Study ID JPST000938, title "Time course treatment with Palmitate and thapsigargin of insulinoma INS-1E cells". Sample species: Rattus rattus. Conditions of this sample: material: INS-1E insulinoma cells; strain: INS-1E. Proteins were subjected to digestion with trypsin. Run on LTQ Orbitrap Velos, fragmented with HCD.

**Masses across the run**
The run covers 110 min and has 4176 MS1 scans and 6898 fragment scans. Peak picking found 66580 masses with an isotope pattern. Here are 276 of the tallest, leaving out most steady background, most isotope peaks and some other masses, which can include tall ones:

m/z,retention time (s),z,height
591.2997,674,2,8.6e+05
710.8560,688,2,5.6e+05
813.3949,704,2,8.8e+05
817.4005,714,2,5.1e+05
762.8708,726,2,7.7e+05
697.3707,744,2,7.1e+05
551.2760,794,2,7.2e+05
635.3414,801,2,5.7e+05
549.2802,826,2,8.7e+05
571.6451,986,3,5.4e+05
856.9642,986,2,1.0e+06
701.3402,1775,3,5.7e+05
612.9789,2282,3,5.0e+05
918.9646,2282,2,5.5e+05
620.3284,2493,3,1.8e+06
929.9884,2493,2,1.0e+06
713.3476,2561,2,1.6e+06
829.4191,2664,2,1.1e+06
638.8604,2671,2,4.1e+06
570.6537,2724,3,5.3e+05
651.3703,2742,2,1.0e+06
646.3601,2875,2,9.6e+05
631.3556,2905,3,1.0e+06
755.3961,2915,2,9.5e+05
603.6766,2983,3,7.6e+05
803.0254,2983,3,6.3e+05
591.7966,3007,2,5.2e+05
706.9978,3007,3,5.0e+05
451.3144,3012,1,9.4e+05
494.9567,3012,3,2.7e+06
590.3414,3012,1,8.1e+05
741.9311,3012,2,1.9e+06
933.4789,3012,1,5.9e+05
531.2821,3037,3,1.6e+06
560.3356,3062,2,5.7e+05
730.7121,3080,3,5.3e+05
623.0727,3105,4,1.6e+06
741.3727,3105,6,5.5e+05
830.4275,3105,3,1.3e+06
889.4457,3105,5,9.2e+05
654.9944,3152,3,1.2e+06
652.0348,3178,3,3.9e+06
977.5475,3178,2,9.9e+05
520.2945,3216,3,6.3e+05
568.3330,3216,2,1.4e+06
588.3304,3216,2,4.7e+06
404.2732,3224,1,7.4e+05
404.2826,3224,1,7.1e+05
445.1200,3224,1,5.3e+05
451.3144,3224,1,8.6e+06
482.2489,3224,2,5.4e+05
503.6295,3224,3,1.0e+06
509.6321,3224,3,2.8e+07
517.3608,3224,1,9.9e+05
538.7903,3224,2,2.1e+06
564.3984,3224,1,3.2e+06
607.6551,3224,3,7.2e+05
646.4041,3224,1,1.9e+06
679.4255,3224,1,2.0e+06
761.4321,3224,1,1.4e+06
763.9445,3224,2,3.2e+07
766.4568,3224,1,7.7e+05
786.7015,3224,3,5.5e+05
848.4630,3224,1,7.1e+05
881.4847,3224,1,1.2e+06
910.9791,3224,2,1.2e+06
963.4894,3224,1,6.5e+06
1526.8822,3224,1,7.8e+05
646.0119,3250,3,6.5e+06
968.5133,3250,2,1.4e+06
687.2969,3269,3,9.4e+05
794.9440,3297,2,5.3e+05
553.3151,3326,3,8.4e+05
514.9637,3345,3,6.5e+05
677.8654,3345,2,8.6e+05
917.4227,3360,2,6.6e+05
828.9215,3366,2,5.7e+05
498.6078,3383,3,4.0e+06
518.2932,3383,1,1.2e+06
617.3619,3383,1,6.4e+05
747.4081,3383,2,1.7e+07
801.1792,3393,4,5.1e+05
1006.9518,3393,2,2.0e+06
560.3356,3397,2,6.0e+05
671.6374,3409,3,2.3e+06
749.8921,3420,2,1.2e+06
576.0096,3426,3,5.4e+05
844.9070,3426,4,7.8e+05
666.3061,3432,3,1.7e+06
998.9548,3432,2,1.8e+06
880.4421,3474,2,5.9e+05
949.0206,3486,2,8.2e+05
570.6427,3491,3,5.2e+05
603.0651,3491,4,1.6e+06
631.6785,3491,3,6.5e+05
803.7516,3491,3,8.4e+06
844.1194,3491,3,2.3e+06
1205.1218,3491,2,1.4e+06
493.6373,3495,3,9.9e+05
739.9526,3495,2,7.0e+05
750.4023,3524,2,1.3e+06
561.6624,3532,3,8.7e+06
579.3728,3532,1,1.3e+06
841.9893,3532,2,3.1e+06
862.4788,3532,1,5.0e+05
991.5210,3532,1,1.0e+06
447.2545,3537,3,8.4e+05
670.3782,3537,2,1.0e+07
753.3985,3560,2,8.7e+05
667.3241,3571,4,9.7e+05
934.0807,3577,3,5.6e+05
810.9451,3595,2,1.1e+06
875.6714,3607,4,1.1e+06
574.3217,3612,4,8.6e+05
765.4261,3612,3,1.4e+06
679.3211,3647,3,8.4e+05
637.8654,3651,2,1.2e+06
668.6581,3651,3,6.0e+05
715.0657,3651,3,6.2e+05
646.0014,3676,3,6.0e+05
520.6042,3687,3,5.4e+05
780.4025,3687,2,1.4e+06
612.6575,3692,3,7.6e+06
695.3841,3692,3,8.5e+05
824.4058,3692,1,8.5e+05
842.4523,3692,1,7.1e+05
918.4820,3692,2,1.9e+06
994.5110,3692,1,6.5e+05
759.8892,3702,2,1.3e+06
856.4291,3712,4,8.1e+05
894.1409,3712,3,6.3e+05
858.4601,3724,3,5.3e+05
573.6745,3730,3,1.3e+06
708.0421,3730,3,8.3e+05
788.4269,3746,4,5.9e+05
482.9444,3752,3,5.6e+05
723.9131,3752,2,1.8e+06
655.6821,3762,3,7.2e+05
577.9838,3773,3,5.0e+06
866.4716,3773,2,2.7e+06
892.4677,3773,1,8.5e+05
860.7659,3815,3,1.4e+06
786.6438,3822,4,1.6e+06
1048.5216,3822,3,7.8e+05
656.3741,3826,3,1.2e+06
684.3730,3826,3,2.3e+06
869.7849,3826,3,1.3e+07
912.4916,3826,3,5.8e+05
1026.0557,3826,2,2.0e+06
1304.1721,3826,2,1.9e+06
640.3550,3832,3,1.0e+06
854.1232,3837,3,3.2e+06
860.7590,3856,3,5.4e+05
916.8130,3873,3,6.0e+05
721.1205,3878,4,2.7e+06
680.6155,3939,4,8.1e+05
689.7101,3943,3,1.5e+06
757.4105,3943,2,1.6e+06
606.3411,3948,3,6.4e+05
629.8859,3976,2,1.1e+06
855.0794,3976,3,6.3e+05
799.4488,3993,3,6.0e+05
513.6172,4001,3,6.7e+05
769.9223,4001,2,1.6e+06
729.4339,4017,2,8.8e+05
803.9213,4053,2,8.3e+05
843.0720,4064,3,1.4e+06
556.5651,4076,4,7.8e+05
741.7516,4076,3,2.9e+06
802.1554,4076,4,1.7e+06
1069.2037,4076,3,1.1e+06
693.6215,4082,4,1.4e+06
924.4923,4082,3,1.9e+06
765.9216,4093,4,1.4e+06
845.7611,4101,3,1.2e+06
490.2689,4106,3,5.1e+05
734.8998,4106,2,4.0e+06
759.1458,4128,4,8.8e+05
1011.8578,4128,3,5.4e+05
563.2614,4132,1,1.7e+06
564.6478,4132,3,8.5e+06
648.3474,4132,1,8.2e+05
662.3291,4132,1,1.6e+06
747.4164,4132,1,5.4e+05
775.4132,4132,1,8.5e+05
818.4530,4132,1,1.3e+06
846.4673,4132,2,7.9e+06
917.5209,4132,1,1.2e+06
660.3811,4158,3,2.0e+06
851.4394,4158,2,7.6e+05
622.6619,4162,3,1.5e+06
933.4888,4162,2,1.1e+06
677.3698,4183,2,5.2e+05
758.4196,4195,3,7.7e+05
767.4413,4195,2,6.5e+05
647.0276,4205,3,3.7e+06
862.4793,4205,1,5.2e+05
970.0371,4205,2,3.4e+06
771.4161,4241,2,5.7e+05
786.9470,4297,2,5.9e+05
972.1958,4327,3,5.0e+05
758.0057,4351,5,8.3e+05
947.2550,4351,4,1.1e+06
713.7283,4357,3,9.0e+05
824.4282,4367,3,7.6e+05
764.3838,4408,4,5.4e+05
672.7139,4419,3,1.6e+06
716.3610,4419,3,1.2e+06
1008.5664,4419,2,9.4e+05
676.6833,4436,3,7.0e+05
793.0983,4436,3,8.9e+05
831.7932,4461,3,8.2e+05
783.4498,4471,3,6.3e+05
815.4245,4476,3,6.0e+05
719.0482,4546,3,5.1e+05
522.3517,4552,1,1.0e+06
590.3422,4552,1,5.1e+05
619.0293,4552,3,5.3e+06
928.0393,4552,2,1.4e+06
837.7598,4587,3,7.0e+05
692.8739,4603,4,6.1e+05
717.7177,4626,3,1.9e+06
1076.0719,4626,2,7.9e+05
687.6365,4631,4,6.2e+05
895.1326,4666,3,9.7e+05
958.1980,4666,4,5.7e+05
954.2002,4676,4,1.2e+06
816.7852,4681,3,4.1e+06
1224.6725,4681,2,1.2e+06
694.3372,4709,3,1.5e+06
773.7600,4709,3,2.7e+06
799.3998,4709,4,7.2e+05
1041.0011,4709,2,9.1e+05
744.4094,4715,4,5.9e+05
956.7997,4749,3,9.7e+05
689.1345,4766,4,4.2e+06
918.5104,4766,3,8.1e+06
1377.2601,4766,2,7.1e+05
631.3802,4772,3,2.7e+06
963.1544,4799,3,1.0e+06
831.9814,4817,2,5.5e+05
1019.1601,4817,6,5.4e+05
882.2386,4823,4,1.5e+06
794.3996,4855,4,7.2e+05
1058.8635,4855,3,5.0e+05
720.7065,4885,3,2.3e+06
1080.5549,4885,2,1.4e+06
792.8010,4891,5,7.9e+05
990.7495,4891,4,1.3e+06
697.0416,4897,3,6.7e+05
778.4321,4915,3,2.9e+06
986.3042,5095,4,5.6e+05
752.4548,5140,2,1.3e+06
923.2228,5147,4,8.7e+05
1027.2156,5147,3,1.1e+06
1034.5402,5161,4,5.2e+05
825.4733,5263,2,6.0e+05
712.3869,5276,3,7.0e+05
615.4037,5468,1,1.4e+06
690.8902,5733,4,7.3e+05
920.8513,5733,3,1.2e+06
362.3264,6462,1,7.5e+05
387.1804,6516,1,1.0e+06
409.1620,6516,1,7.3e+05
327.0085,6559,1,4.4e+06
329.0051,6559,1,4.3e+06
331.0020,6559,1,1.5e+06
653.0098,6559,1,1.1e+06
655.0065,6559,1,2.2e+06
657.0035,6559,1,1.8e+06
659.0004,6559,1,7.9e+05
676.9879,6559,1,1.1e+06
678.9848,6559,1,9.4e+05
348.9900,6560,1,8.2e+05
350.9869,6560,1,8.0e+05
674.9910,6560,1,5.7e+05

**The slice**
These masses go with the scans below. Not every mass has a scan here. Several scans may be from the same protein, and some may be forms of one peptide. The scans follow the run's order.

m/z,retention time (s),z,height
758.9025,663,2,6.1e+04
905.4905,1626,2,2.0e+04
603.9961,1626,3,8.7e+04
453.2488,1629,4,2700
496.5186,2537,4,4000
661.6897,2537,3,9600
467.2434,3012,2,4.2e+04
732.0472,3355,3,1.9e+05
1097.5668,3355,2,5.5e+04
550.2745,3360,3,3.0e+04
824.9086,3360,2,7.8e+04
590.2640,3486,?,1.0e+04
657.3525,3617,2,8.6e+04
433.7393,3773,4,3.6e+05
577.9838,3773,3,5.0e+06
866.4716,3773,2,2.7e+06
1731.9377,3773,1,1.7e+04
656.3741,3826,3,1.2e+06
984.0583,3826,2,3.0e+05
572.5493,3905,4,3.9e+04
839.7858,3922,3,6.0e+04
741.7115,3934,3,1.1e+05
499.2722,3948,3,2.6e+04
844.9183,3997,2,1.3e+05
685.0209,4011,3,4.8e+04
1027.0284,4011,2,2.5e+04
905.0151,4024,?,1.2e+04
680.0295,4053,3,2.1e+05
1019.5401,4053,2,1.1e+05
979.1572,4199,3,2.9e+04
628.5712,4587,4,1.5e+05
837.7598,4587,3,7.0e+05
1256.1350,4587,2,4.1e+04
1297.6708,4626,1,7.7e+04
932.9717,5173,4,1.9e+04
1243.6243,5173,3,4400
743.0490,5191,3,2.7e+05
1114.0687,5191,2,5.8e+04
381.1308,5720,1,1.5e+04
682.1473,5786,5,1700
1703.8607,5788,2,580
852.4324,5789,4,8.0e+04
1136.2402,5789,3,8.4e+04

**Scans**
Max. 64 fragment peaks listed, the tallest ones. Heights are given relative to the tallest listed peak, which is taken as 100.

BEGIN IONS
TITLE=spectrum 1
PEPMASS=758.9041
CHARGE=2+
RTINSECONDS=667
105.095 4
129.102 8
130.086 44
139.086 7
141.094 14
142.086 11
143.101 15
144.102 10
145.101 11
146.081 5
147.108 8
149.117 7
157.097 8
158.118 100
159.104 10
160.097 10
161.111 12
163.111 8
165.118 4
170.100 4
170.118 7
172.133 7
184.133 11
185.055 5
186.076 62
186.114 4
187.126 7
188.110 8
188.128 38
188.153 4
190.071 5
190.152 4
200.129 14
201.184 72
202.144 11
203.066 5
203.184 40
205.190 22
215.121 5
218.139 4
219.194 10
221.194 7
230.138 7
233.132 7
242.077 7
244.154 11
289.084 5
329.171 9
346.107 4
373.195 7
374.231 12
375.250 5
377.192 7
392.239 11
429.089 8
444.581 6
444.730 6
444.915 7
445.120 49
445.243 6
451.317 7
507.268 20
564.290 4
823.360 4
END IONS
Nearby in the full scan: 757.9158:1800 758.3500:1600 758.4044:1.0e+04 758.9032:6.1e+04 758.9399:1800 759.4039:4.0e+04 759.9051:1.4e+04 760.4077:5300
Assignments:
451.317: y1
392.239: b1
507.268: b2
564.290: b3
823.360: b6
ID: [iTRAQ8plex]-SDGGSDSGVK[iTRAQ8plex]
How sure: 0.90
From: Neuron navigator 2 (Nav2, A0ABK0KW69, Rattus norvegicus)

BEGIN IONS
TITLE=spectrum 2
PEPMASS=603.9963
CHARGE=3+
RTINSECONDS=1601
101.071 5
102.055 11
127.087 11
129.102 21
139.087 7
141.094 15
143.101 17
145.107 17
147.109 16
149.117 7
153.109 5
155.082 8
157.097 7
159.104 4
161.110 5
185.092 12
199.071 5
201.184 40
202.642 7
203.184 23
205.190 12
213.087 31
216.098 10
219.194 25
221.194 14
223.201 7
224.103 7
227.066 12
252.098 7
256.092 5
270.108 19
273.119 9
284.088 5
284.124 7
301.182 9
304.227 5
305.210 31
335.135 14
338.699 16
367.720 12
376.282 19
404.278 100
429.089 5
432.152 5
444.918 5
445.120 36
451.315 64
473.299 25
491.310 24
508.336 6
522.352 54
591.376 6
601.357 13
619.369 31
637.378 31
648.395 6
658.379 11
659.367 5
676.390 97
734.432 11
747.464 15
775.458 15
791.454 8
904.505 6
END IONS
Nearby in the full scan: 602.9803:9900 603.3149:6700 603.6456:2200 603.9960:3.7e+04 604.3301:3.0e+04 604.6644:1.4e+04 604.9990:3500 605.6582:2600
Assignments:
451.315: y1
522.352: y2
637.378: y3
734.432: y4
367.720: y4 2+
791.454: y5
404.278: b1
491.310: b2
619.369: b3
676.390: b4
775.458: b5
904.505: b6
473.299: b2-H2O
601.357: b3-H2O
658.379: b4-H2O
659.367: b4-NH3
376.282: a1
591.376: a3
648.395: a4
747.464: a5
127.087: internal-GP-CO
129.102: internal-GV-CO
155.082: internal-GP
157.097: internal-GV
185.092: internal-PD-CO
213.087: internal-PD
216.098: internal-SQ
270.108: internal-DGP
273.119: internal-SQG
284.124: internal-PDA
101.071: Imm-Q
102.055: Imm-E
305.210: intact tag
ID: [iTRAQ8plex]-VSQGVEDGPDAK[iTRAQ8plex]
How sure: 0.99
From: SUMO-activating enzyme subunit 1 (Sae1, Q6AXQ0, Rattus norvegicus)

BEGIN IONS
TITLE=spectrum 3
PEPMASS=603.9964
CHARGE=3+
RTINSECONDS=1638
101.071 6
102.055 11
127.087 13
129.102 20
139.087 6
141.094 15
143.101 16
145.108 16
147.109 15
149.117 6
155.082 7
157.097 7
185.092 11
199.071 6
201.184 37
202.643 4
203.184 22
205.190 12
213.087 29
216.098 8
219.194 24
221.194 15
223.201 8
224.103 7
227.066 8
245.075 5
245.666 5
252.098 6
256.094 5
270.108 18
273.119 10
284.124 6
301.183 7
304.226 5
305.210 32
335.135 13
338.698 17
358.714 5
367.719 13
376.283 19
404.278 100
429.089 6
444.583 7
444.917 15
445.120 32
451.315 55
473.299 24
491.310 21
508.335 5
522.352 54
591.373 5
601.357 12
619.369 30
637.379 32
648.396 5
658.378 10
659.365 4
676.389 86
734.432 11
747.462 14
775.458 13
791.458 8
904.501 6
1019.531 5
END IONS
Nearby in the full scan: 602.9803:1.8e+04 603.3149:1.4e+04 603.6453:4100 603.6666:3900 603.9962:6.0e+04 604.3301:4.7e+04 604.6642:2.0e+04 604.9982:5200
The same precursor as scan 2. Recurring here: scan 2's b5, b6, y1, y2, y3, y4, y4 2+ and y5.
Assignments:
451.315: y1
522.352: y2
637.379: y3
734.432: y4
367.719: y4 2+
791.458: y5
404.278: b1
491.310: b2
619.369: b3
676.389: b4
775.458: b5
904.501: b6
1019.531: b7
358.714: y4-H2O 2+
473.299: b2-H2O
601.357: b3-H2O
658.378: b4-H2O
659.365: b4-NH3
376.283: a1
591.373: a3
648.396: a4
747.462: a5
127.087: internal-GP-CO
129.102: internal-GV-CO
155.082: internal-GP
157.097: internal-GV
185.092: internal-PD-CO
213.087: internal-PD
216.098: internal-SQ
227.066: internal-ED-H2O
245.075: internal-ED
270.108: internal-DGP
273.119: internal-SQG
284.124: internal-PDA
101.071: Imm-Q
102.055: Imm-E
305.210: intact tag
ID: [iTRAQ8plex]-VSQGVEDGPDAK[iTRAQ8plex]
How sure: 0.99
From: SUMO-activating enzyme subunit 1 (Sae1, Q6AXQ0, Rattus norvegicus)

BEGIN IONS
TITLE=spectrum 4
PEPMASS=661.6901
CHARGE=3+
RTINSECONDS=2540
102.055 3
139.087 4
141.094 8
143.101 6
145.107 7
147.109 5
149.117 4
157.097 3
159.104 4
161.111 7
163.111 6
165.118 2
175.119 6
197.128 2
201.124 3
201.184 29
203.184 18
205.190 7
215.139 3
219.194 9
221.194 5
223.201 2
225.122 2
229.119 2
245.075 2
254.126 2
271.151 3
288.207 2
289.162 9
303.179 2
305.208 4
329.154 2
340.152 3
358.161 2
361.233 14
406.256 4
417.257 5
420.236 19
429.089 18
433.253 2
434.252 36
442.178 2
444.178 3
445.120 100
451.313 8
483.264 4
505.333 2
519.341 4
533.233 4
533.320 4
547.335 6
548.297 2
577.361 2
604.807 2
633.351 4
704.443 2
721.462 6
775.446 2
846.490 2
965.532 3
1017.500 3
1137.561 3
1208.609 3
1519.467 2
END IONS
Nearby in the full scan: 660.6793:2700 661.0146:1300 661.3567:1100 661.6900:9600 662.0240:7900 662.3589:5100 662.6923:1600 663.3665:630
Assignments:
451.313: y1
721.462: y3
361.233: y3 2+
965.532: y5
483.264: y5 2+
1137.561: y7
1208.609: y8
604.807: y8 2+
434.252: b1
547.335: b2
775.446: b4
846.490: b5
704.443: y3-NH3
406.256: a1
519.341: a2
102.055: Imm-E
305.208: intact tag
ID: [iTRAQ8plex]-ELDIAGDEDNRK[iTRAQ8plex]
How sure: 0.99
From: SH3 domain binding glutamate-rich protein (Sh3bgr, D4AAC3, Rattus norvegicus)

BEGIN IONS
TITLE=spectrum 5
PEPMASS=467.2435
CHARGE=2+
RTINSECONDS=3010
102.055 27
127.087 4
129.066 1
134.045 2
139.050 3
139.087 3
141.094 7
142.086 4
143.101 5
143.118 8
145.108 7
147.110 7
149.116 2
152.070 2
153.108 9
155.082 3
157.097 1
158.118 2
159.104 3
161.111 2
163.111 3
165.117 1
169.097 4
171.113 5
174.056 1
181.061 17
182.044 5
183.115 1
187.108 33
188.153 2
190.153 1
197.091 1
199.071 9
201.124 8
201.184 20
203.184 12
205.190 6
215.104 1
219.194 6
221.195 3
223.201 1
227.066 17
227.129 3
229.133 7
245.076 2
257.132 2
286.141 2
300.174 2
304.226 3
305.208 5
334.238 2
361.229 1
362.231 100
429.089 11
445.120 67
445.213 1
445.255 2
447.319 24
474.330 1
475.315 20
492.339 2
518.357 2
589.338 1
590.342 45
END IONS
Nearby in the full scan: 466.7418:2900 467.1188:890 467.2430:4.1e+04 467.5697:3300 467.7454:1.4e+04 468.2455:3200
Assignments: none
ID: none found

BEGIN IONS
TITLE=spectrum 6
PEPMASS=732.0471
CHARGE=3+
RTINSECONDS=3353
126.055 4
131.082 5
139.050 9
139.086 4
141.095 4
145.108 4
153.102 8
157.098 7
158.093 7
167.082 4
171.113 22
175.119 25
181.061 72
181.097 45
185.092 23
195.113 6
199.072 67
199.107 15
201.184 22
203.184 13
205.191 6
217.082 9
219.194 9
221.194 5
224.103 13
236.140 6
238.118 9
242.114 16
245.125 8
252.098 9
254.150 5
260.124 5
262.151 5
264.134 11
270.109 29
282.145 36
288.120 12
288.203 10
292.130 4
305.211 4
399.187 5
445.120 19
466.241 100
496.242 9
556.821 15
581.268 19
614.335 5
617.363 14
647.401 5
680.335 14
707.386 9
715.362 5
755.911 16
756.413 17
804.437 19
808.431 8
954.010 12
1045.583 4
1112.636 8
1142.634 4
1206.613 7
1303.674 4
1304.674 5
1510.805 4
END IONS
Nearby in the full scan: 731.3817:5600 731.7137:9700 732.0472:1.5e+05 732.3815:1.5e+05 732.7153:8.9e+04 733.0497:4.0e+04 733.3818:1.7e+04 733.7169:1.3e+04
Assignments:
175.119: y1
262.151: y2
466.241: y4
581.268: y5
680.335: y6
1112.636: y7
556.821: y7 2+
614.335: y8 2+
707.386: y10 2+
1510.805: y11
755.911: y11 2+
804.437: y12 2+
954.010: y15 2+
217.082: b2
288.120: b3
158.093: y1-NH3
245.125: y2-NH3
199.072: b2-H2O
270.109: b3-H2O
260.124: a3
157.098: internal-PS-CO
167.082: internal-PS-H2O
171.113: internal-PT-CO
181.097: internal-PT-H2O
185.092: internal-PS
195.113: internal-PP
199.107: internal-PT
264.134: internal-PPS-H2O
282.145: internal-PPS
292.130: internal-GFS
399.187: internal-PSVD
496.242: internal-PPSVD
647.401: internal-VDK[iTRAQ8plex]
305.211: intact tag
756.413: y11 2+ isotope
ID: [Acetyl]-SSAPTTPPSVDK[iTRAQ8plex]VDGFSR
How sure: 0.99
From: Serine/threonine-protein phosphatase 2A 56 kDa regulatory subunit (Ppp2r5e, A0ABK0LBC2, Rattus norvegicus)

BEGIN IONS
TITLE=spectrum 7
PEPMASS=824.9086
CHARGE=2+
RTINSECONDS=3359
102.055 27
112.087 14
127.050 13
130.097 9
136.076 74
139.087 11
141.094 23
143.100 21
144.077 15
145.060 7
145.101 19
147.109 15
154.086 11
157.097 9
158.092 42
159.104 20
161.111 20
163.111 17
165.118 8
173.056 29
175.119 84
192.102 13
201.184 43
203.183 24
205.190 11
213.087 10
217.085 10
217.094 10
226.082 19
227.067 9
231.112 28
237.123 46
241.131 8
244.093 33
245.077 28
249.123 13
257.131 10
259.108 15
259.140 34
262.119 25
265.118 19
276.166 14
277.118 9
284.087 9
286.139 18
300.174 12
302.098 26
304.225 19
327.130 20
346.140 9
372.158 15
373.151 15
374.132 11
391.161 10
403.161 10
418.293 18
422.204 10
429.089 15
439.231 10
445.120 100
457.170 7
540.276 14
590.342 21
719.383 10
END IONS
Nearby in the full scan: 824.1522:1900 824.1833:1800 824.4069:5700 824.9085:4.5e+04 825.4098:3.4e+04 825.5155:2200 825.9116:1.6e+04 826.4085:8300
Assignments:
175.119: y1
276.166: y2
439.231: y3
540.276: y4
418.293: b1
590.342: b3
719.383: b4
158.092: y1-NH3
259.140: y2-NH3
422.204: y3-NH3
284.087: internal-GDE-H2O
302.098: internal-GDE
373.151: internal-EFN-H2O
391.161: internal-EFN
102.055: Imm-E
112.087: Imm-R-NH3
136.076: Imm-Y
ID: [iTRAQ8plex]-IGDEFNETYTR
How sure: 0.99
From: Bcl-2-like protein 11 (Bcl2l11, O88498, Rattus norvegicus)

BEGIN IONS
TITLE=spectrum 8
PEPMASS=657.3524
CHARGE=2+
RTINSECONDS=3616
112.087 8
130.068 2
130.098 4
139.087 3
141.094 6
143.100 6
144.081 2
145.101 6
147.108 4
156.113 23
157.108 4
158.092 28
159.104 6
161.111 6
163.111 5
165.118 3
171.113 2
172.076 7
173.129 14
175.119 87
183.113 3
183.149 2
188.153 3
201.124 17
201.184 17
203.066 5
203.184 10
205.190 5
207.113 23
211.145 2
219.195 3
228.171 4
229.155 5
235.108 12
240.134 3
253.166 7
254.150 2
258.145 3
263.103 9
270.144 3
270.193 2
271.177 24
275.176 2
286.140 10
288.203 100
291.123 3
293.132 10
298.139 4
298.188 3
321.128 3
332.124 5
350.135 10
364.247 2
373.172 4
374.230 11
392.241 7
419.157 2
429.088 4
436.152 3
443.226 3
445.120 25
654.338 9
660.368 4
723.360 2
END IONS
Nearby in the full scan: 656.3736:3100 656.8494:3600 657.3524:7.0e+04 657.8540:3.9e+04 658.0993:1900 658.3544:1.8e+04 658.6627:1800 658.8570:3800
Assignments:
175.119: y1
288.203: y2
660.368: y6
392.241: b1
654.338: b3
157.108: y1-H2O
158.092: y1-NH3
270.193: y2-H2O
271.177: y2-NH3
443.226: y4-NH3
723.360: b4-H2O
364.247: a1
171.113: internal-LG
173.129: internal-SL-CO
183.113: internal-SL-H2O
201.124: internal-SL
203.066: internal-DS
235.108: internal-FD-CO
240.134: internal-SLG-H2O
258.145: internal-SLG
263.103: internal-FD
286.140: internal-LGD
332.124: internal-FDS-H2O
350.135: internal-FDS
373.172: internal-DSLG
112.087: Imm-R-NH3
ID: [iTRAQ8plex]-SFDSLGDLR
How sure: 0.99
From: Tyrosine-protein kinase (Tyk2, A0ABK0LYP8, Rattus norvegicus)

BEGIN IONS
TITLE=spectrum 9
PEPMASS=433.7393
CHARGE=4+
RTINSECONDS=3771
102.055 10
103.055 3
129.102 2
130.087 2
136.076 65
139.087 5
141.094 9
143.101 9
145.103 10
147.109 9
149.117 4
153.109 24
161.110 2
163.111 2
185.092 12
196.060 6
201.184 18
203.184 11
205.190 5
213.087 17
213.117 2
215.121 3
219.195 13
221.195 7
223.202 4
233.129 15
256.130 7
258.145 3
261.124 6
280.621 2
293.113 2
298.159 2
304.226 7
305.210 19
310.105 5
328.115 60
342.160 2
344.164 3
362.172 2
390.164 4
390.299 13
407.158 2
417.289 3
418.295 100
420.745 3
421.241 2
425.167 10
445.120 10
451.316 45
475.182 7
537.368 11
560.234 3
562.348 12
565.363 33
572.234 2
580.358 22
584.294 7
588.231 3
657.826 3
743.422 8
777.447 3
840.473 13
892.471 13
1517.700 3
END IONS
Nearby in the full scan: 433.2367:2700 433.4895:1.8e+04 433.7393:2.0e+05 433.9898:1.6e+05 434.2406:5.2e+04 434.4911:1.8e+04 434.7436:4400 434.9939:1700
Assignments:
451.316: y1
580.358: y2
743.422: y3
840.473: y4
420.745: y4 2+
584.294: y7 2+
657.826: y8 2+
418.295: b1
565.363: b2
777.447: b4
892.471: b5
562.348: y2-H2O
390.299: a1
537.368: a2
185.092: internal-PD-CO
213.087: internal-PD
233.129: internal-PY-CO
261.124: internal-PY
293.113: internal-YE
328.115: internal-PDD
390.164: internal-PYE
425.167: internal-PDDP
475.182: internal-FPDD
588.231: internal-PDDPY
102.055: Imm-E
136.076: Imm-Y
305.210: intact tag
421.241: y4 2+ isotope
ID: [iTRAQ8plex]-LFPDDPYEK[iTRAQ8plex]
How sure: 0.99
From: Glutathione S-transferase omega-1 (Gsto1, Q9Z339, Rattus norvegicus)

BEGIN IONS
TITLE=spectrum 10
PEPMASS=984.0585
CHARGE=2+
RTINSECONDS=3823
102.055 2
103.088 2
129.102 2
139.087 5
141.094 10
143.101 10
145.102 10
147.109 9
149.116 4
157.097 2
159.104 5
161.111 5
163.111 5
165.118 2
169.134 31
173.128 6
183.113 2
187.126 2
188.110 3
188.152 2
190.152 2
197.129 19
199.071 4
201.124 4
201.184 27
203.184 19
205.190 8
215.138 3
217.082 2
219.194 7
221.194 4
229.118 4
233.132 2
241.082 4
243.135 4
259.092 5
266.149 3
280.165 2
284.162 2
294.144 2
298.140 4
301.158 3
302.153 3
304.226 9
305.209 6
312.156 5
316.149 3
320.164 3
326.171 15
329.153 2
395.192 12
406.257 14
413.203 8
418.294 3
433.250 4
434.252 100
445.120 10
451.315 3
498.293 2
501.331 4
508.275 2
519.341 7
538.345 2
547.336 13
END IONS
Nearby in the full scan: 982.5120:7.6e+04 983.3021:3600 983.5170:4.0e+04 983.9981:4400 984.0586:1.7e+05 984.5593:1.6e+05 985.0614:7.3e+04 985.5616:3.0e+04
Assignments:
451.315: y1
538.345: y2
434.252: b1
547.336: b2
406.257: a1
519.341: a2
298.140: internal-VES-H2O
316.149: internal-VES
326.171: internal-PVE
413.203: internal-PVES
102.055: Imm-E
305.209: intact tag
ID: [iTRAQ8plex]-EIPVESIEEVSK[iTRAQ8plex]
How sure: 0.90
From: Protein O-GlcNAcase (Oga, Q8VIJ5, Rattus norvegicus)

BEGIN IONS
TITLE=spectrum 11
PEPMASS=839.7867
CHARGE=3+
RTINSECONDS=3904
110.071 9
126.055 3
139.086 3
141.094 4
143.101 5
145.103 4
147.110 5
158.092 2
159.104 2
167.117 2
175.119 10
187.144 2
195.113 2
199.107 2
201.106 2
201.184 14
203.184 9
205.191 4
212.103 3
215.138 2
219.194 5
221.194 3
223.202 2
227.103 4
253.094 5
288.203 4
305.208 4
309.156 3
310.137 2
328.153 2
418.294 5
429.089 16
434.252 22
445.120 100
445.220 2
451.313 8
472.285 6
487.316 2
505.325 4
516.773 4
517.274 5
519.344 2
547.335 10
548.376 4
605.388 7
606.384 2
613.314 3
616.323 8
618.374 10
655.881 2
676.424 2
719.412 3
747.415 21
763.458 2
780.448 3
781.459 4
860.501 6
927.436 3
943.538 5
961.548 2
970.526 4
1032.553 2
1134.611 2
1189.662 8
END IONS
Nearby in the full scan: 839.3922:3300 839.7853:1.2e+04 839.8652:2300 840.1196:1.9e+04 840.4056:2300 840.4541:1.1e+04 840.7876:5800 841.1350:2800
Assignments:
451.313: y1
548.376: y2
605.388: y3
676.424: y4
763.458: y5
616.323: y9 2+
434.252: b1
547.335: b2
618.374: b3
747.415: b4
860.501: b5
961.548: b6
1189.662: b8
943.538: b6-H2O
519.344: a2
719.412: a4
309.156: internal-PPN
310.137: internal-DPP
305.208: intact tag
606.384: y3 isotope
ID: [iTRAQ8plex]-ELAEITLDPPPNC[Carbamidomethyl]SAGPK[iTRAQ8plex]
How sure: 0.99
From: E2 ubiquitin-conjugating enzyme (Ube2e3, F7F5A1, Rattus norvegicus)

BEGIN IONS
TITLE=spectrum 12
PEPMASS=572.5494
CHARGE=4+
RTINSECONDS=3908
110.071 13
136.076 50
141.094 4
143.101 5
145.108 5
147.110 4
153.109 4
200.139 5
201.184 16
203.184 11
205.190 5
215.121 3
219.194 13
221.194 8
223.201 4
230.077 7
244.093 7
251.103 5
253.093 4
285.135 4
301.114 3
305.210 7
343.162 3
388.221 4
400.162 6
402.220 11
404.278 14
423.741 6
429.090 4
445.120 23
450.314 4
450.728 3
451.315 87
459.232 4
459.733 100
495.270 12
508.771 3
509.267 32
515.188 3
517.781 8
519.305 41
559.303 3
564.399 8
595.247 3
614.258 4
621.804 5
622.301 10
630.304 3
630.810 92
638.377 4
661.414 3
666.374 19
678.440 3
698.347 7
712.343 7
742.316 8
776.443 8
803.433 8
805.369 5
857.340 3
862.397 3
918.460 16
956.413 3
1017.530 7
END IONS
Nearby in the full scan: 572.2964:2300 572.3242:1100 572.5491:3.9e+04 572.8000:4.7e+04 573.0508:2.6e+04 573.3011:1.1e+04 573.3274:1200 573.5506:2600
Assignments:
451.315: y1
564.399: y2
678.440: y3
404.278: b1
519.305: b2
666.374: b3
803.433: b4
402.220: b4 2+
918.460: b5
459.733: b5 2+
1017.530: b6
509.267: b6 2+
630.810: b8 2+
712.343: b9 2+
805.369: b11 2+
862.397: b12 2+
661.414: y3-NH3
776.443: y4-NH3
450.728: b5-H2O 2+
621.804: b8-H2O 2+
622.301: b8-NH3 2+
638.377: a3
230.077: internal-DN
244.093: internal-QD
253.093: internal-HD
285.135: internal-FH
301.114: internal-ADN
343.162: internal-DVQ
400.162: internal-DFH
515.188: internal-DFHD
110.071: Imm-H
136.076: Imm-Y
305.210: intact tag
ID: [iTRAQ8plex]-VDFHDVQDYADNIK[iTRAQ8plex]
How sure: 0.99
From: RAB24, member RAS oncogene family (Rab24, A0A096MKB0, Rattus norvegicus)

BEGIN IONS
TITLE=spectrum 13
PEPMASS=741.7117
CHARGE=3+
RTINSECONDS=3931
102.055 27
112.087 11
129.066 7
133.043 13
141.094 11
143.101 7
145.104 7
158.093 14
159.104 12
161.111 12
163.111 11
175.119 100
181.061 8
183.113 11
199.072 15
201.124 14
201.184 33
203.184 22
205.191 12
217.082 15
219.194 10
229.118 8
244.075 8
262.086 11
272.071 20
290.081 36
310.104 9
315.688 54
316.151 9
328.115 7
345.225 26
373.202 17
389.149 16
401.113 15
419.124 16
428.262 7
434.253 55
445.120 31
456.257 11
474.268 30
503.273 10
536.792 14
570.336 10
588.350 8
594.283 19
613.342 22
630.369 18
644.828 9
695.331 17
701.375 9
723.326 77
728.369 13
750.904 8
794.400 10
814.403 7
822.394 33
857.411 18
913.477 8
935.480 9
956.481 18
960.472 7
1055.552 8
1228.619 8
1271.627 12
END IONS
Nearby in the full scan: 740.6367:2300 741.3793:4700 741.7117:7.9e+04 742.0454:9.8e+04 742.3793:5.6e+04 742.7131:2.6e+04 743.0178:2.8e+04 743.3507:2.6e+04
Assignments:
175.119: y1
345.225: y3
474.268: y4
630.369: y5
315.688: y5 2+
373.202: y6 2+
536.792: y9 2+
644.828: y11 2+
701.375: y12 2+
750.904: y13 2+
434.253: b1
594.283: b2
723.326: b3
822.394: b4
935.480: b5
158.093: y1-NH3
456.257: y4-H2O
613.342: y5-NH3
728.369: y6-NH3
857.411: y7-NH3
956.481: y8-NH3
1055.552: y9-NH3
1271.627: y11-NH3
695.331: a3
794.400: a4
183.113: internal-LS-H2O
199.072: internal-SE-H2O
201.124: internal-LS
217.082: internal-SE
229.118: internal-EV
262.086: internal-C[Carbamidomethyl]E-CO
272.071: internal-C[Carbamidomethyl]E-H2O
290.081: internal-C[Carbamidomethyl]E
316.151: internal-SEV
389.149: internal-C[Carbamidomethyl]EV
102.055: Imm-E
112.087: Imm-R-NH3
133.043: Imm-C(cam)
ID: [iTRAQ8plex]-EC[Carbamidomethyl]EVLSEVVEDREAVR
How sure: 0.99
From: Serine dehydratase-like (Sdsl, A0A6N3IN21, Rattus norvegicus)

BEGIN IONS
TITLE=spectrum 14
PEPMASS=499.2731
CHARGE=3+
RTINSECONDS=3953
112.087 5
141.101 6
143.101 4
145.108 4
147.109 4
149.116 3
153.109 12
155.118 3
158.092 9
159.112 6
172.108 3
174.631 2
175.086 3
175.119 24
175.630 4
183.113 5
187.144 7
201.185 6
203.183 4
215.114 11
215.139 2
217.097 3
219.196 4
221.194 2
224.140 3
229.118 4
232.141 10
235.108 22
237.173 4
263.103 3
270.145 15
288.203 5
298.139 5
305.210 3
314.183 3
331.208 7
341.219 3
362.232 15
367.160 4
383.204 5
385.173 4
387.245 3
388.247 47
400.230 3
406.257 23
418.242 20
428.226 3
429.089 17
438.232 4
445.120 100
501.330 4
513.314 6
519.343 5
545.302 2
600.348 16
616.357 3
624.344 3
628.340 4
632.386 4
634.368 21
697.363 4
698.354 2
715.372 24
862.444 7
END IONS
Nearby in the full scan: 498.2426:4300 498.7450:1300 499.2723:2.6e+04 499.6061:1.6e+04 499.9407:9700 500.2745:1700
Assignments:
175.119: y1
232.141: y2
331.208: y3
400.230: y4
513.314: y5
600.348: y6
715.372: y7
862.444: y8
406.257: b1
519.343: b2
634.368: b3
158.092: y1-NH3
215.114: y2-NH3
314.183: y3-NH3
383.204: y4-NH3
697.363: y7-H2O
698.354: y7-NH3
501.330: b2-H2O
616.357: b3-H2O
270.145: internal-SLS[Dehydrated]
385.173: internal-DSLS[Dehydrated]
112.087: Imm-R-NH3
305.210: intact tag
ID: [iTRAQ8plex]-TIDFDSLS[Dehydrated]VGR
How sure: 0.70
Next best: [iTRAQ8plex]-TIDFDS[Dehydrated]LSVGR - 0.15; something else - 0.15
From: Dihydropyrimidinase-related protein 2 (Dpysl2, A0A8I6ANE0, Rattus norvegicus)

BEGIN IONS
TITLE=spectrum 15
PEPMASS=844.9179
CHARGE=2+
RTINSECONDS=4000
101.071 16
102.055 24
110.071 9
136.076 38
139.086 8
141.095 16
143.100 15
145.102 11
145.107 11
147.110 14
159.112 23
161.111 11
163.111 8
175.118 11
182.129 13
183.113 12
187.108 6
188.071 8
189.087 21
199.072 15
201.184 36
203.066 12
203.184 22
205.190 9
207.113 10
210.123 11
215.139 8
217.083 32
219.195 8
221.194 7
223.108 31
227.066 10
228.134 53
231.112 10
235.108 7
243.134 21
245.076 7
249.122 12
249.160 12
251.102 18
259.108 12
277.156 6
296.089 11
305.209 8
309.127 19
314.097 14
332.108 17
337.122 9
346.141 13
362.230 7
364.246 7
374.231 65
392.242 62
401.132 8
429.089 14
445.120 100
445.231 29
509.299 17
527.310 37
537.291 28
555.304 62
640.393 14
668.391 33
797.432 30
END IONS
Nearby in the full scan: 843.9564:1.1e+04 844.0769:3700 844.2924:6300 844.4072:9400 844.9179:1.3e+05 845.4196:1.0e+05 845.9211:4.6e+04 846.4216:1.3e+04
Assignments: none
ID: not identified

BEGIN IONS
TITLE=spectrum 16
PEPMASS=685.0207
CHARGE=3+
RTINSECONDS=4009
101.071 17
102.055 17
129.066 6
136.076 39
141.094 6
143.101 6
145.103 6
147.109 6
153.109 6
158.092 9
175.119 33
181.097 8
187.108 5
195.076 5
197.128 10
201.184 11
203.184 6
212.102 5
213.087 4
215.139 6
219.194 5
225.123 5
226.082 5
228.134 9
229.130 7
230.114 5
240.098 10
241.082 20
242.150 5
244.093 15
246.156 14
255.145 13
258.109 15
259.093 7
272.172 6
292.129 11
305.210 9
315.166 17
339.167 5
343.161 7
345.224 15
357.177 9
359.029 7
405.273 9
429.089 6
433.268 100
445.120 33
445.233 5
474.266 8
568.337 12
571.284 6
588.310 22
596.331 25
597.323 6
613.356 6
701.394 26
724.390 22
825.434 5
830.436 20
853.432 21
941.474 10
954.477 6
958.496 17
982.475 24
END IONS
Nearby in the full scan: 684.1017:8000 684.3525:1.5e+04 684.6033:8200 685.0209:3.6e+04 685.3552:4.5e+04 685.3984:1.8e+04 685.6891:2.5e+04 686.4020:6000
Assignments:
175.119: y1
246.156: y2
345.224: y3
474.266: y4
588.310: y5
701.394: y6
830.436: y7
958.496: y8
433.268: b1
596.331: b2
724.390: b3
853.432: b4
982.475: b5
158.092: y1-NH3
229.130: y2-NH3
571.284: y5-NH3
941.474: y8-NH3
405.273: a1
568.337: a2
825.434: a4
954.477: a5
226.082: internal-NE-H2O
228.134: internal-LN
230.114: internal-QE-CO
240.098: internal-QE-H2O
241.082: internal-EE-H2O
242.150: internal-IQ
244.093: internal-NE
258.109: internal-QE
259.093: internal-EE
292.129: internal-YQ
339.167: internal-ELN-H2O
343.161: internal-NEV
357.177: internal-ELN
101.071: Imm-Q
102.055: Imm-E
136.076: Imm-Y
305.210: intact tag
ID: [iTRAQ8plex]-QYQEEIQELNEVAR
How sure: 0.99
From: FGFR1 oncogene partner 2 homolog (Fgfr1op2, Q6TA25, Rattus norvegicus)

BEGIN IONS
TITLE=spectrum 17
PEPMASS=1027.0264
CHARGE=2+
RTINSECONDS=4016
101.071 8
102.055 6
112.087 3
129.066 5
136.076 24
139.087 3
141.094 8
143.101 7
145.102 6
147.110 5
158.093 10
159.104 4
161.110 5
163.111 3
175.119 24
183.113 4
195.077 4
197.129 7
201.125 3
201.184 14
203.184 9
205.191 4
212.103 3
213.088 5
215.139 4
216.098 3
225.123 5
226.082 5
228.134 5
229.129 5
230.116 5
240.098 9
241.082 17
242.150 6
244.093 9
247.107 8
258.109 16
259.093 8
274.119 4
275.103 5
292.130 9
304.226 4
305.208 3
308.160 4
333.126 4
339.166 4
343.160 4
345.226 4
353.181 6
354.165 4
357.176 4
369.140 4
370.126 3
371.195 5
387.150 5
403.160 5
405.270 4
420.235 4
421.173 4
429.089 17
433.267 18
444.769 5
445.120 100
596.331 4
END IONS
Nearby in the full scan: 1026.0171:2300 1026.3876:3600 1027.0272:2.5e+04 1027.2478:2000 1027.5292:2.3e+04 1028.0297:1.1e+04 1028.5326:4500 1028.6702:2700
The same neutral mass as scan 16, at another charge and at about the same time. The peaks in common include scan 16's b1, b2, y1 and y3.
Assignments:
175.119: y1
345.226: y3
433.267: b1
596.331: b2
158.093: y1-NH3
229.129: y2-NH3
405.270: a1
101.071: Imm-Q
102.055: Imm-E
112.087: Imm-R-NH3
136.076: Imm-Y
305.208: intact tag
ID: [iTRAQ8plex]-QYQEEIQELNEVAR
How sure: 0.90
From: FGFR1 oncogene partner 2 homolog (Fgfr1op2, Q6TA25, Rattus norvegicus)

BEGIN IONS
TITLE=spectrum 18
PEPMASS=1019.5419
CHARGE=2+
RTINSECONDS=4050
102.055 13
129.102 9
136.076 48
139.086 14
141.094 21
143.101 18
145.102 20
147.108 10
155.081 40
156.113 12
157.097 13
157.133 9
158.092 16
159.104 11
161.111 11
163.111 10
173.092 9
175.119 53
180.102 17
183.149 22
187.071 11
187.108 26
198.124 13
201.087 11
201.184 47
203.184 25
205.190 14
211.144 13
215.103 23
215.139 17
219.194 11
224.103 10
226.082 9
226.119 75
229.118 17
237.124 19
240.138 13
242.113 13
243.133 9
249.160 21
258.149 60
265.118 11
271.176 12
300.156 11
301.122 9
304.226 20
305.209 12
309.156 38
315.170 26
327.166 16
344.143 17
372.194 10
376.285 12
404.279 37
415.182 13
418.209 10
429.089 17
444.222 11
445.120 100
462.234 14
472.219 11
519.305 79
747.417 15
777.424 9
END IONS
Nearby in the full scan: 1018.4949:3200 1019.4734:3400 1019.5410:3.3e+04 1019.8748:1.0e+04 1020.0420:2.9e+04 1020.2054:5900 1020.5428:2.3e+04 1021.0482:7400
Assignments:
175.119: y1
777.424: y7
404.279: b1
519.305: b2
747.417: b4
158.092: y1-NH3
271.176: y2-NH3
376.285: a1
224.103: internal-SPG-H2O
226.119: internal-PGA
242.113: internal-SPG
300.156: internal-VEA
327.166: internal-PGAT
344.143: internal-DVE
415.182: internal-DVEA
102.055: Imm-E
136.076: Imm-Y
305.209: intact tag
ID: [iTRAQ8plex]-VDVEALENSPGATYIR
How sure: 0.90
From: Signal recognition particle subunit SRP72 (rCG_57035, A6JCW4, Rattus norvegicus)

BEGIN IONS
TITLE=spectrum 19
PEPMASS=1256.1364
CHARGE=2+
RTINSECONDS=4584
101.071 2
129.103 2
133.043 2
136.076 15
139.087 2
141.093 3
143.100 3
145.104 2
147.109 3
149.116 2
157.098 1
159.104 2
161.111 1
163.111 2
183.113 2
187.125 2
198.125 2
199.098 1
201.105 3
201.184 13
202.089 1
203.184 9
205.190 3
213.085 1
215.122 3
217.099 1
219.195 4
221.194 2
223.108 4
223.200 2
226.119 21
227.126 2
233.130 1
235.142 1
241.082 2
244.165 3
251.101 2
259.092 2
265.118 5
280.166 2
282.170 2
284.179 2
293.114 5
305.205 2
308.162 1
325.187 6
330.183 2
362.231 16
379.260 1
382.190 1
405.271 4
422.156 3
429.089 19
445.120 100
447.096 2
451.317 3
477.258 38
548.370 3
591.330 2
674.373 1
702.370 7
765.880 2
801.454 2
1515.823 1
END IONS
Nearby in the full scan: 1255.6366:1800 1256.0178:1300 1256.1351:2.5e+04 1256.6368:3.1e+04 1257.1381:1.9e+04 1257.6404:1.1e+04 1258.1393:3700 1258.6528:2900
Assignments:
451.317: y1
548.370: y2
362.231: b1
477.258: b2
702.370: b4
801.454: b5
765.880: y10-NH3 2+
674.373: a4
325.187: internal-PQV
422.156: internal-YEE
101.071: Imm-Q
133.043: Imm-C(cam)
136.076: Imm-Y
ID: [iTRAQ8plex]-GDPQVYEELFSYAC[Carbamidomethyl]PK[iTRAQ8plex]
How sure: 0.90
From: Eukaryotic translation initiation factor 3 subunit L (Eif3l, A0A8I5ZLD0, Rattus norvegicus)

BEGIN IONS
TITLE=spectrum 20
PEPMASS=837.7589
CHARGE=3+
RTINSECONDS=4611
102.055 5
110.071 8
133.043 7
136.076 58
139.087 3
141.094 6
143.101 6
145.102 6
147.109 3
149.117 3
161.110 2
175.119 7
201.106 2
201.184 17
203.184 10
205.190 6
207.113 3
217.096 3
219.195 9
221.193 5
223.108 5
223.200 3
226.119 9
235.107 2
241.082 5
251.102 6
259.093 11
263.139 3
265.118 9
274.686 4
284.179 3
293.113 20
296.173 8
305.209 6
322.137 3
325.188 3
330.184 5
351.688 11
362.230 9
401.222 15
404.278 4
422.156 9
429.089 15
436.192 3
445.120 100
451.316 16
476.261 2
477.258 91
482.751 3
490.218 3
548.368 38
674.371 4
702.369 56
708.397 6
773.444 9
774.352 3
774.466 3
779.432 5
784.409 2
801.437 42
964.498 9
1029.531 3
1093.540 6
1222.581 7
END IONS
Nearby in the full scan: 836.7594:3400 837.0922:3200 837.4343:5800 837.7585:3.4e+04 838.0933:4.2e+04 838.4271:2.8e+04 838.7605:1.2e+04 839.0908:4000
The same neutral mass as scan 19, in a different charge state and at about the same time. Recurring here: that scan's b1, b2, b4, b5, y1 and y2.
Assignments:
451.316: y1
548.368: y2
274.686: y2 2+
708.397: y3
779.432: y4
1029.531: y6
362.230: b1
477.258: b2
702.369: b4
801.437: b5
964.498: b6
1093.540: b7
1222.581: b8
784.409: b5-NH3
674.371: a4
773.444: a5
207.113: internal-FS-CO
217.096: internal-FS-H2O
223.108: internal-SY-CO
226.119: internal-PQ
235.107: internal-FS
241.082: internal-EE-H2O
251.102: internal-SY
259.093: internal-EE
263.139: internal-VY
265.118: internal-YE-CO
293.113: internal-YE
322.137: internal-SYA
325.188: internal-PQV
422.156: internal-YEE
102.055: Imm-E
133.043: Imm-C(cam)
136.076: Imm-Y
305.209: intact tag
ID: [iTRAQ8plex]-GDPQVYEELFSYAC[Carbamidomethyl]PK[iTRAQ8plex]
How sure: 0.99
From: Eukaryotic translation initiation factor 3 subunit L (Eif3l, A0A8I5ZLD0, Rattus norvegicus)

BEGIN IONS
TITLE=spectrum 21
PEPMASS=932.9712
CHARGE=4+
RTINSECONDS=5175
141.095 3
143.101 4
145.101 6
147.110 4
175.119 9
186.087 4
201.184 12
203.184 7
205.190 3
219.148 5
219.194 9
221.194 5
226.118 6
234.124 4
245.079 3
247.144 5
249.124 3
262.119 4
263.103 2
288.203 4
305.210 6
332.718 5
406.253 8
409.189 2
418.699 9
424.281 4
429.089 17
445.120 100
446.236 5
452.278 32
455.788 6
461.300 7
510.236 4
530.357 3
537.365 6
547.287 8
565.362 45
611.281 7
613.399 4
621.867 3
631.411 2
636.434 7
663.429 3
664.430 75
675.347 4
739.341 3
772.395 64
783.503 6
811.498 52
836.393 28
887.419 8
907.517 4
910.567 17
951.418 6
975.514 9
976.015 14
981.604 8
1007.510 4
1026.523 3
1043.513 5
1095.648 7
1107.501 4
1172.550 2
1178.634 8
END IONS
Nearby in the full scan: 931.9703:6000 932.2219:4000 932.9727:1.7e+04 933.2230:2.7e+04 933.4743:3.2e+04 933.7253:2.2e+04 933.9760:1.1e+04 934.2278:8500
Assignments:
175.119: y1
409.189: y3
510.236: y4
611.281: y5
739.341: y6
836.393: y7
418.699: y7 2+
951.418: y8
1107.501: y10
1007.510: y15 2+
452.278: b1
565.362: b2
664.430: b3
811.498: b4
910.567: b5
981.604: b6
1095.648: b7
446.236: y4-CH4SO
547.287: y5-CH4SO
675.347: y6-CH4SO
772.395: y7-CH4SO
887.419: y8-CH4SO
1043.513: y10-CH4SO
1172.550: y11-CH4SO
975.514: y15-CH4SO 2+
424.281: a1
537.365: a2
636.434: a3
783.503: a4
186.087: internal-AN
219.148: internal-VF-CO
226.118: internal-PQ
234.124: internal-NF-CO
245.079: internal-DE
247.144: internal-VF
249.124: internal-TF
262.119: internal-NF
263.103: internal-FD
530.357: internal-PK[iTRAQ8plex]
613.399: internal-PK[iTRAQ8plex]T-H2O
631.411: internal-PK[iTRAQ8plex]T
907.517: internal-PK[iTRAQ8plex]TFE
305.210: intact tag
976.015: y15-CH4SO 2+ isotope
ID: [iTRAQ8plex]-FLVFVANFDENDPK[iTRAQ8plex]TFEGVDPQTTSM[Oxidation]R
How sure: 0.99
From: Rab GDP dissociation inhibitor alpha (Gdi1, P50398, Rattus norvegicus)

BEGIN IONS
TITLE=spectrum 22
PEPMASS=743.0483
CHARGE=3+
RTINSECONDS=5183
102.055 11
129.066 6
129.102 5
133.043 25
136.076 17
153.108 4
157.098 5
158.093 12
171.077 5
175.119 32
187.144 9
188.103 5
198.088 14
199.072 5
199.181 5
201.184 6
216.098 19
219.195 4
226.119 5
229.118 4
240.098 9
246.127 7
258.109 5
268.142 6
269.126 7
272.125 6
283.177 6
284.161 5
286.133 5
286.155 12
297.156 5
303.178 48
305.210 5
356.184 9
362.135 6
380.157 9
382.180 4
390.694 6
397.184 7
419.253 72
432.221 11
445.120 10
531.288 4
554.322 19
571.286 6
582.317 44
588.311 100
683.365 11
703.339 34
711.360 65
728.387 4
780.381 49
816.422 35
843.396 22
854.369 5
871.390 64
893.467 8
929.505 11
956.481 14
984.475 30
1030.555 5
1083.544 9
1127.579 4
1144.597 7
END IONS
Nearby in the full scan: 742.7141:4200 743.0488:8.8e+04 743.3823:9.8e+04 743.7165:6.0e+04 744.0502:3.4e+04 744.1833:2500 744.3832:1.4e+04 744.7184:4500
Assignments:
175.119: y1
303.178: y2
432.221: y3
531.288: y4
588.311: y5
703.339: y6
816.422: y7
929.505: y8
1030.555: y9
1144.597: y10
419.253: b1
582.317: b2
711.360: b3
871.390: b4
984.475: b5
1083.544: b6
158.093: y1-NH3
286.155: y2-NH3
571.286: y5-NH3
1127.579: y10-NH3
854.369: b4-NH3
554.322: a2
683.365: a3
843.396: a4
956.481: a5
129.102: internal-GV-CO
157.098: internal-GV
188.103: internal-NT-CO
198.088: internal-NT-H2O
216.098: internal-NT
229.118: internal-LD
240.098: internal-EQ-H2O
258.109: internal-EQ
272.125: internal-DGV
102.055: Imm-E
133.043: Imm-C(cam)
136.076: Imm-Y
305.210: intact tag
ID: [iTRAQ8plex]-NYEC[Carbamidomethyl]LVNTLLDGVEQR
How sure: 0.99
From: Proteasome activator complex subunit 4 (Psme4, A0A0G2KAX0, Rattus norvegicus)

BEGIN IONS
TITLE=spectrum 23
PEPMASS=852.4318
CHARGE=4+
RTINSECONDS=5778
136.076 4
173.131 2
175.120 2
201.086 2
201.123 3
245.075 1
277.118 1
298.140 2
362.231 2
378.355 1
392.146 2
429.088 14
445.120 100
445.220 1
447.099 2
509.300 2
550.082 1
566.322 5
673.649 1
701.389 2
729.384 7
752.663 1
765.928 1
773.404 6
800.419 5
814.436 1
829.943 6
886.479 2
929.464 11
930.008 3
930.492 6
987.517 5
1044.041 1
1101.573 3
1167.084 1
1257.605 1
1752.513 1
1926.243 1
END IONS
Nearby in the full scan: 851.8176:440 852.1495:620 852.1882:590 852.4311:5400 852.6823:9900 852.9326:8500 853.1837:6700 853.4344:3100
Assignments:
175.120: y1
773.404: y14 2+
829.943: y15 2+
886.479: y16 2+
930.008: y17 2+
987.517: y18 2+
1044.041: y19 2+
1101.573: y20 2+
362.231: b1
509.300: b2
566.322: b3
729.384: b4
800.419: b5
929.464: b6
814.436: y7-NH3
1257.605: y11-NH3
701.389: a4
392.146: internal-FED
136.076: Imm-Y
ID: [iTRAQ8plex]-GFGYAEFEDLDSLLSALSLNEESLGNRR
How sure: 0.99
From: Eukaryotic translation initiation factor 4B (Eif4b, Q5RKG9, Rattus norvegicus)

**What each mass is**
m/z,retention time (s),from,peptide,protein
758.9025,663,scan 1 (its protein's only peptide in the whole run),[iTRAQ8plex]-SDGGSDSGVK[iTRAQ8plex],Nav2 (rests on one peptide)
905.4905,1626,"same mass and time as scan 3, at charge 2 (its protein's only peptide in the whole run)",[iTRAQ8plex]-VSQGVEDGPDAK[iTRAQ8plex],Sae1 (rests on one peptide)
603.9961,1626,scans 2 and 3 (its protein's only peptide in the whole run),[iTRAQ8plex]-VSQGVEDGPDAK[iTRAQ8plex],Sae1 (rests on one peptide)
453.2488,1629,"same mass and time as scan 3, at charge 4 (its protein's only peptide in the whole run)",[iTRAQ8plex]-VSQGVEDGPDAK[iTRAQ8plex],Sae1 (rests on one peptide)
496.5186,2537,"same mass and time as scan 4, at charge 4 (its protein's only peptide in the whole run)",[iTRAQ8plex]-ELDIAGDEDNRK[iTRAQ8plex],Sh3bgr (rests on one peptide)
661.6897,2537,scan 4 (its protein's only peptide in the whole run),[iTRAQ8plex]-ELDIAGDEDNRK[iTRAQ8plex],Sh3bgr (rests on one peptide)
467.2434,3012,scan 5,not assigned,-
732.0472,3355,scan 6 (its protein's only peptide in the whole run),[Acetyl]-SSAPTTPPSVDK[iTRAQ8plex]VDGFSR,Ppp2r5e (rests on one peptide)
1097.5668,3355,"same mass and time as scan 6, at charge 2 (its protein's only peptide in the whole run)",[Acetyl]-SSAPTTPPSVDK[iTRAQ8plex]VDGFSR,Ppp2r5e (rests on one peptide)
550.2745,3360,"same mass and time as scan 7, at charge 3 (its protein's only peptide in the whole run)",[iTRAQ8plex]-IGDEFNETYTR,Bcl2l11 (rests on one peptide)
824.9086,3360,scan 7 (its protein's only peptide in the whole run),[iTRAQ8plex]-IGDEFNETYTR,Bcl2l11 (rests on one peptide)
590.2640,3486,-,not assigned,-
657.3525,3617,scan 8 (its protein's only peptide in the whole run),[iTRAQ8plex]-SFDSLGDLR,Tyk2 (rests on one peptide)
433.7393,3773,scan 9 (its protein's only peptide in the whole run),[iTRAQ8plex]-LFPDDPYEK[iTRAQ8plex],Gsto1 (rests on one peptide)
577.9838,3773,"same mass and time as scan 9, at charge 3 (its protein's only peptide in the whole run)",[iTRAQ8plex]-LFPDDPYEK[iTRAQ8plex],Gsto1 (rests on one peptide)
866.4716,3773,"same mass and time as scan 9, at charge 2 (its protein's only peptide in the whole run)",[iTRAQ8plex]-LFPDDPYEK[iTRAQ8plex],Gsto1 (rests on one peptide)
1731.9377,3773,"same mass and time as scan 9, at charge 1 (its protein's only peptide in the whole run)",[iTRAQ8plex]-LFPDDPYEK[iTRAQ8plex],Gsto1 (rests on one peptide)
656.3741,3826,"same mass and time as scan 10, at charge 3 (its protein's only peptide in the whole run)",[iTRAQ8plex]-EIPVESIEEVSK[iTRAQ8plex],Oga (rests on one peptide)
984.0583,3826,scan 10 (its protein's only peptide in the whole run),[iTRAQ8plex]-EIPVESIEEVSK[iTRAQ8plex],Oga (rests on one peptide)
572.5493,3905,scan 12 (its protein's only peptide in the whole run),[iTRAQ8plex]-VDFHDVQDYADNIK[iTRAQ8plex],Rab24 (rests on one peptide)
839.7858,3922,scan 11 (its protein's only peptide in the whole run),[iTRAQ8plex]-ELAEITLDPPPNC[Carbamidomethyl]SAGPK[iTRAQ8plex],Ube2e3 (rests on one peptide)
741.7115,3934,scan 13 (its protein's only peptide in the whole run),[iTRAQ8plex]-EC[Carbamidomethyl]EVLSEVVEDREAVR,Sdsl (rests on one peptide)
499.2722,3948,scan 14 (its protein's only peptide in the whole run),[iTRAQ8plex]-TIDFDSLS[Dehydrated]VGR (site uncertain),Dpysl2 (rests on one peptide)
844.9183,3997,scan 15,not assigned,-
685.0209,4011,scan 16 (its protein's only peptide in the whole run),[iTRAQ8plex]-QYQEEIQELNEVAR,Fgfr1op2 (rests on one peptide)
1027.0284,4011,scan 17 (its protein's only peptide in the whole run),[iTRAQ8plex]-QYQEEIQELNEVAR,Fgfr1op2 (rests on one peptide)
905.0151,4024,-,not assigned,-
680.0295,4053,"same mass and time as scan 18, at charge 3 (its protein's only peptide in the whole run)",[iTRAQ8plex]-VDVEALENSPGATYIR,Signal recognition particle subunit SRP72 (A6JCW4) (rests on one peptide)
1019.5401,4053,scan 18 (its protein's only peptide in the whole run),[iTRAQ8plex]-VDVEALENSPGATYIR,Signal recognition particle subunit SRP72 (A6JCW4) (rests on one peptide)
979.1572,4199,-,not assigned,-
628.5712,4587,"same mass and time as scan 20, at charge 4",[iTRAQ8plex]-GDPQVYEELFSYAC[Carbamidomethyl]PK[iTRAQ8plex],Eif3l
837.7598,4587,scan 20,[iTRAQ8plex]-GDPQVYEELFSYAC[Carbamidomethyl]PK[iTRAQ8plex],Eif3l
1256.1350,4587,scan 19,[iTRAQ8plex]-GDPQVYEELFSYAC[Carbamidomethyl]PK[iTRAQ8plex],Eif3l
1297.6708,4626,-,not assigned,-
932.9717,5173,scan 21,[iTRAQ8plex]-FLVFVANFDENDPK[iTRAQ8plex]TFEGVDPQTTSM[Oxidation]R,Gdi1
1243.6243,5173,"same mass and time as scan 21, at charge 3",[iTRAQ8plex]-FLVFVANFDENDPK[iTRAQ8plex]TFEGVDPQTTSM[Oxidation]R,Gdi1
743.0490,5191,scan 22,[iTRAQ8plex]-NYEC[Carbamidomethyl]LVNTLLDGVEQR,Psme4
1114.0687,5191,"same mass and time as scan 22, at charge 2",[iTRAQ8plex]-NYEC[Carbamidomethyl]LVNTLLDGVEQR,Psme4
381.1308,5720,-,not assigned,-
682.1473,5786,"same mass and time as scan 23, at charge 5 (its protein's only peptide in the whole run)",[iTRAQ8plex]-GFGYAEFEDLDSLLSALSLNEESLGNRR,Eif4b (rests on one peptide)
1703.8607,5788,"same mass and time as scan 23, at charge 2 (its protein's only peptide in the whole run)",[iTRAQ8plex]-GFGYAEFEDLDSLLSALSLNEESLGNRR,Eif4b (rests on one peptide)
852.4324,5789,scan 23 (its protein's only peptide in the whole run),[iTRAQ8plex]-GFGYAEFEDLDSLLSALSLNEESLGNRR,Eif4b (rests on one peptide)
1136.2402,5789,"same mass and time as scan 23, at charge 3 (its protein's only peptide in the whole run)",[iTRAQ8plex]-GFGYAEFEDLDSLLSALSLNEESLGNRR,Eif4b (rests on one peptide)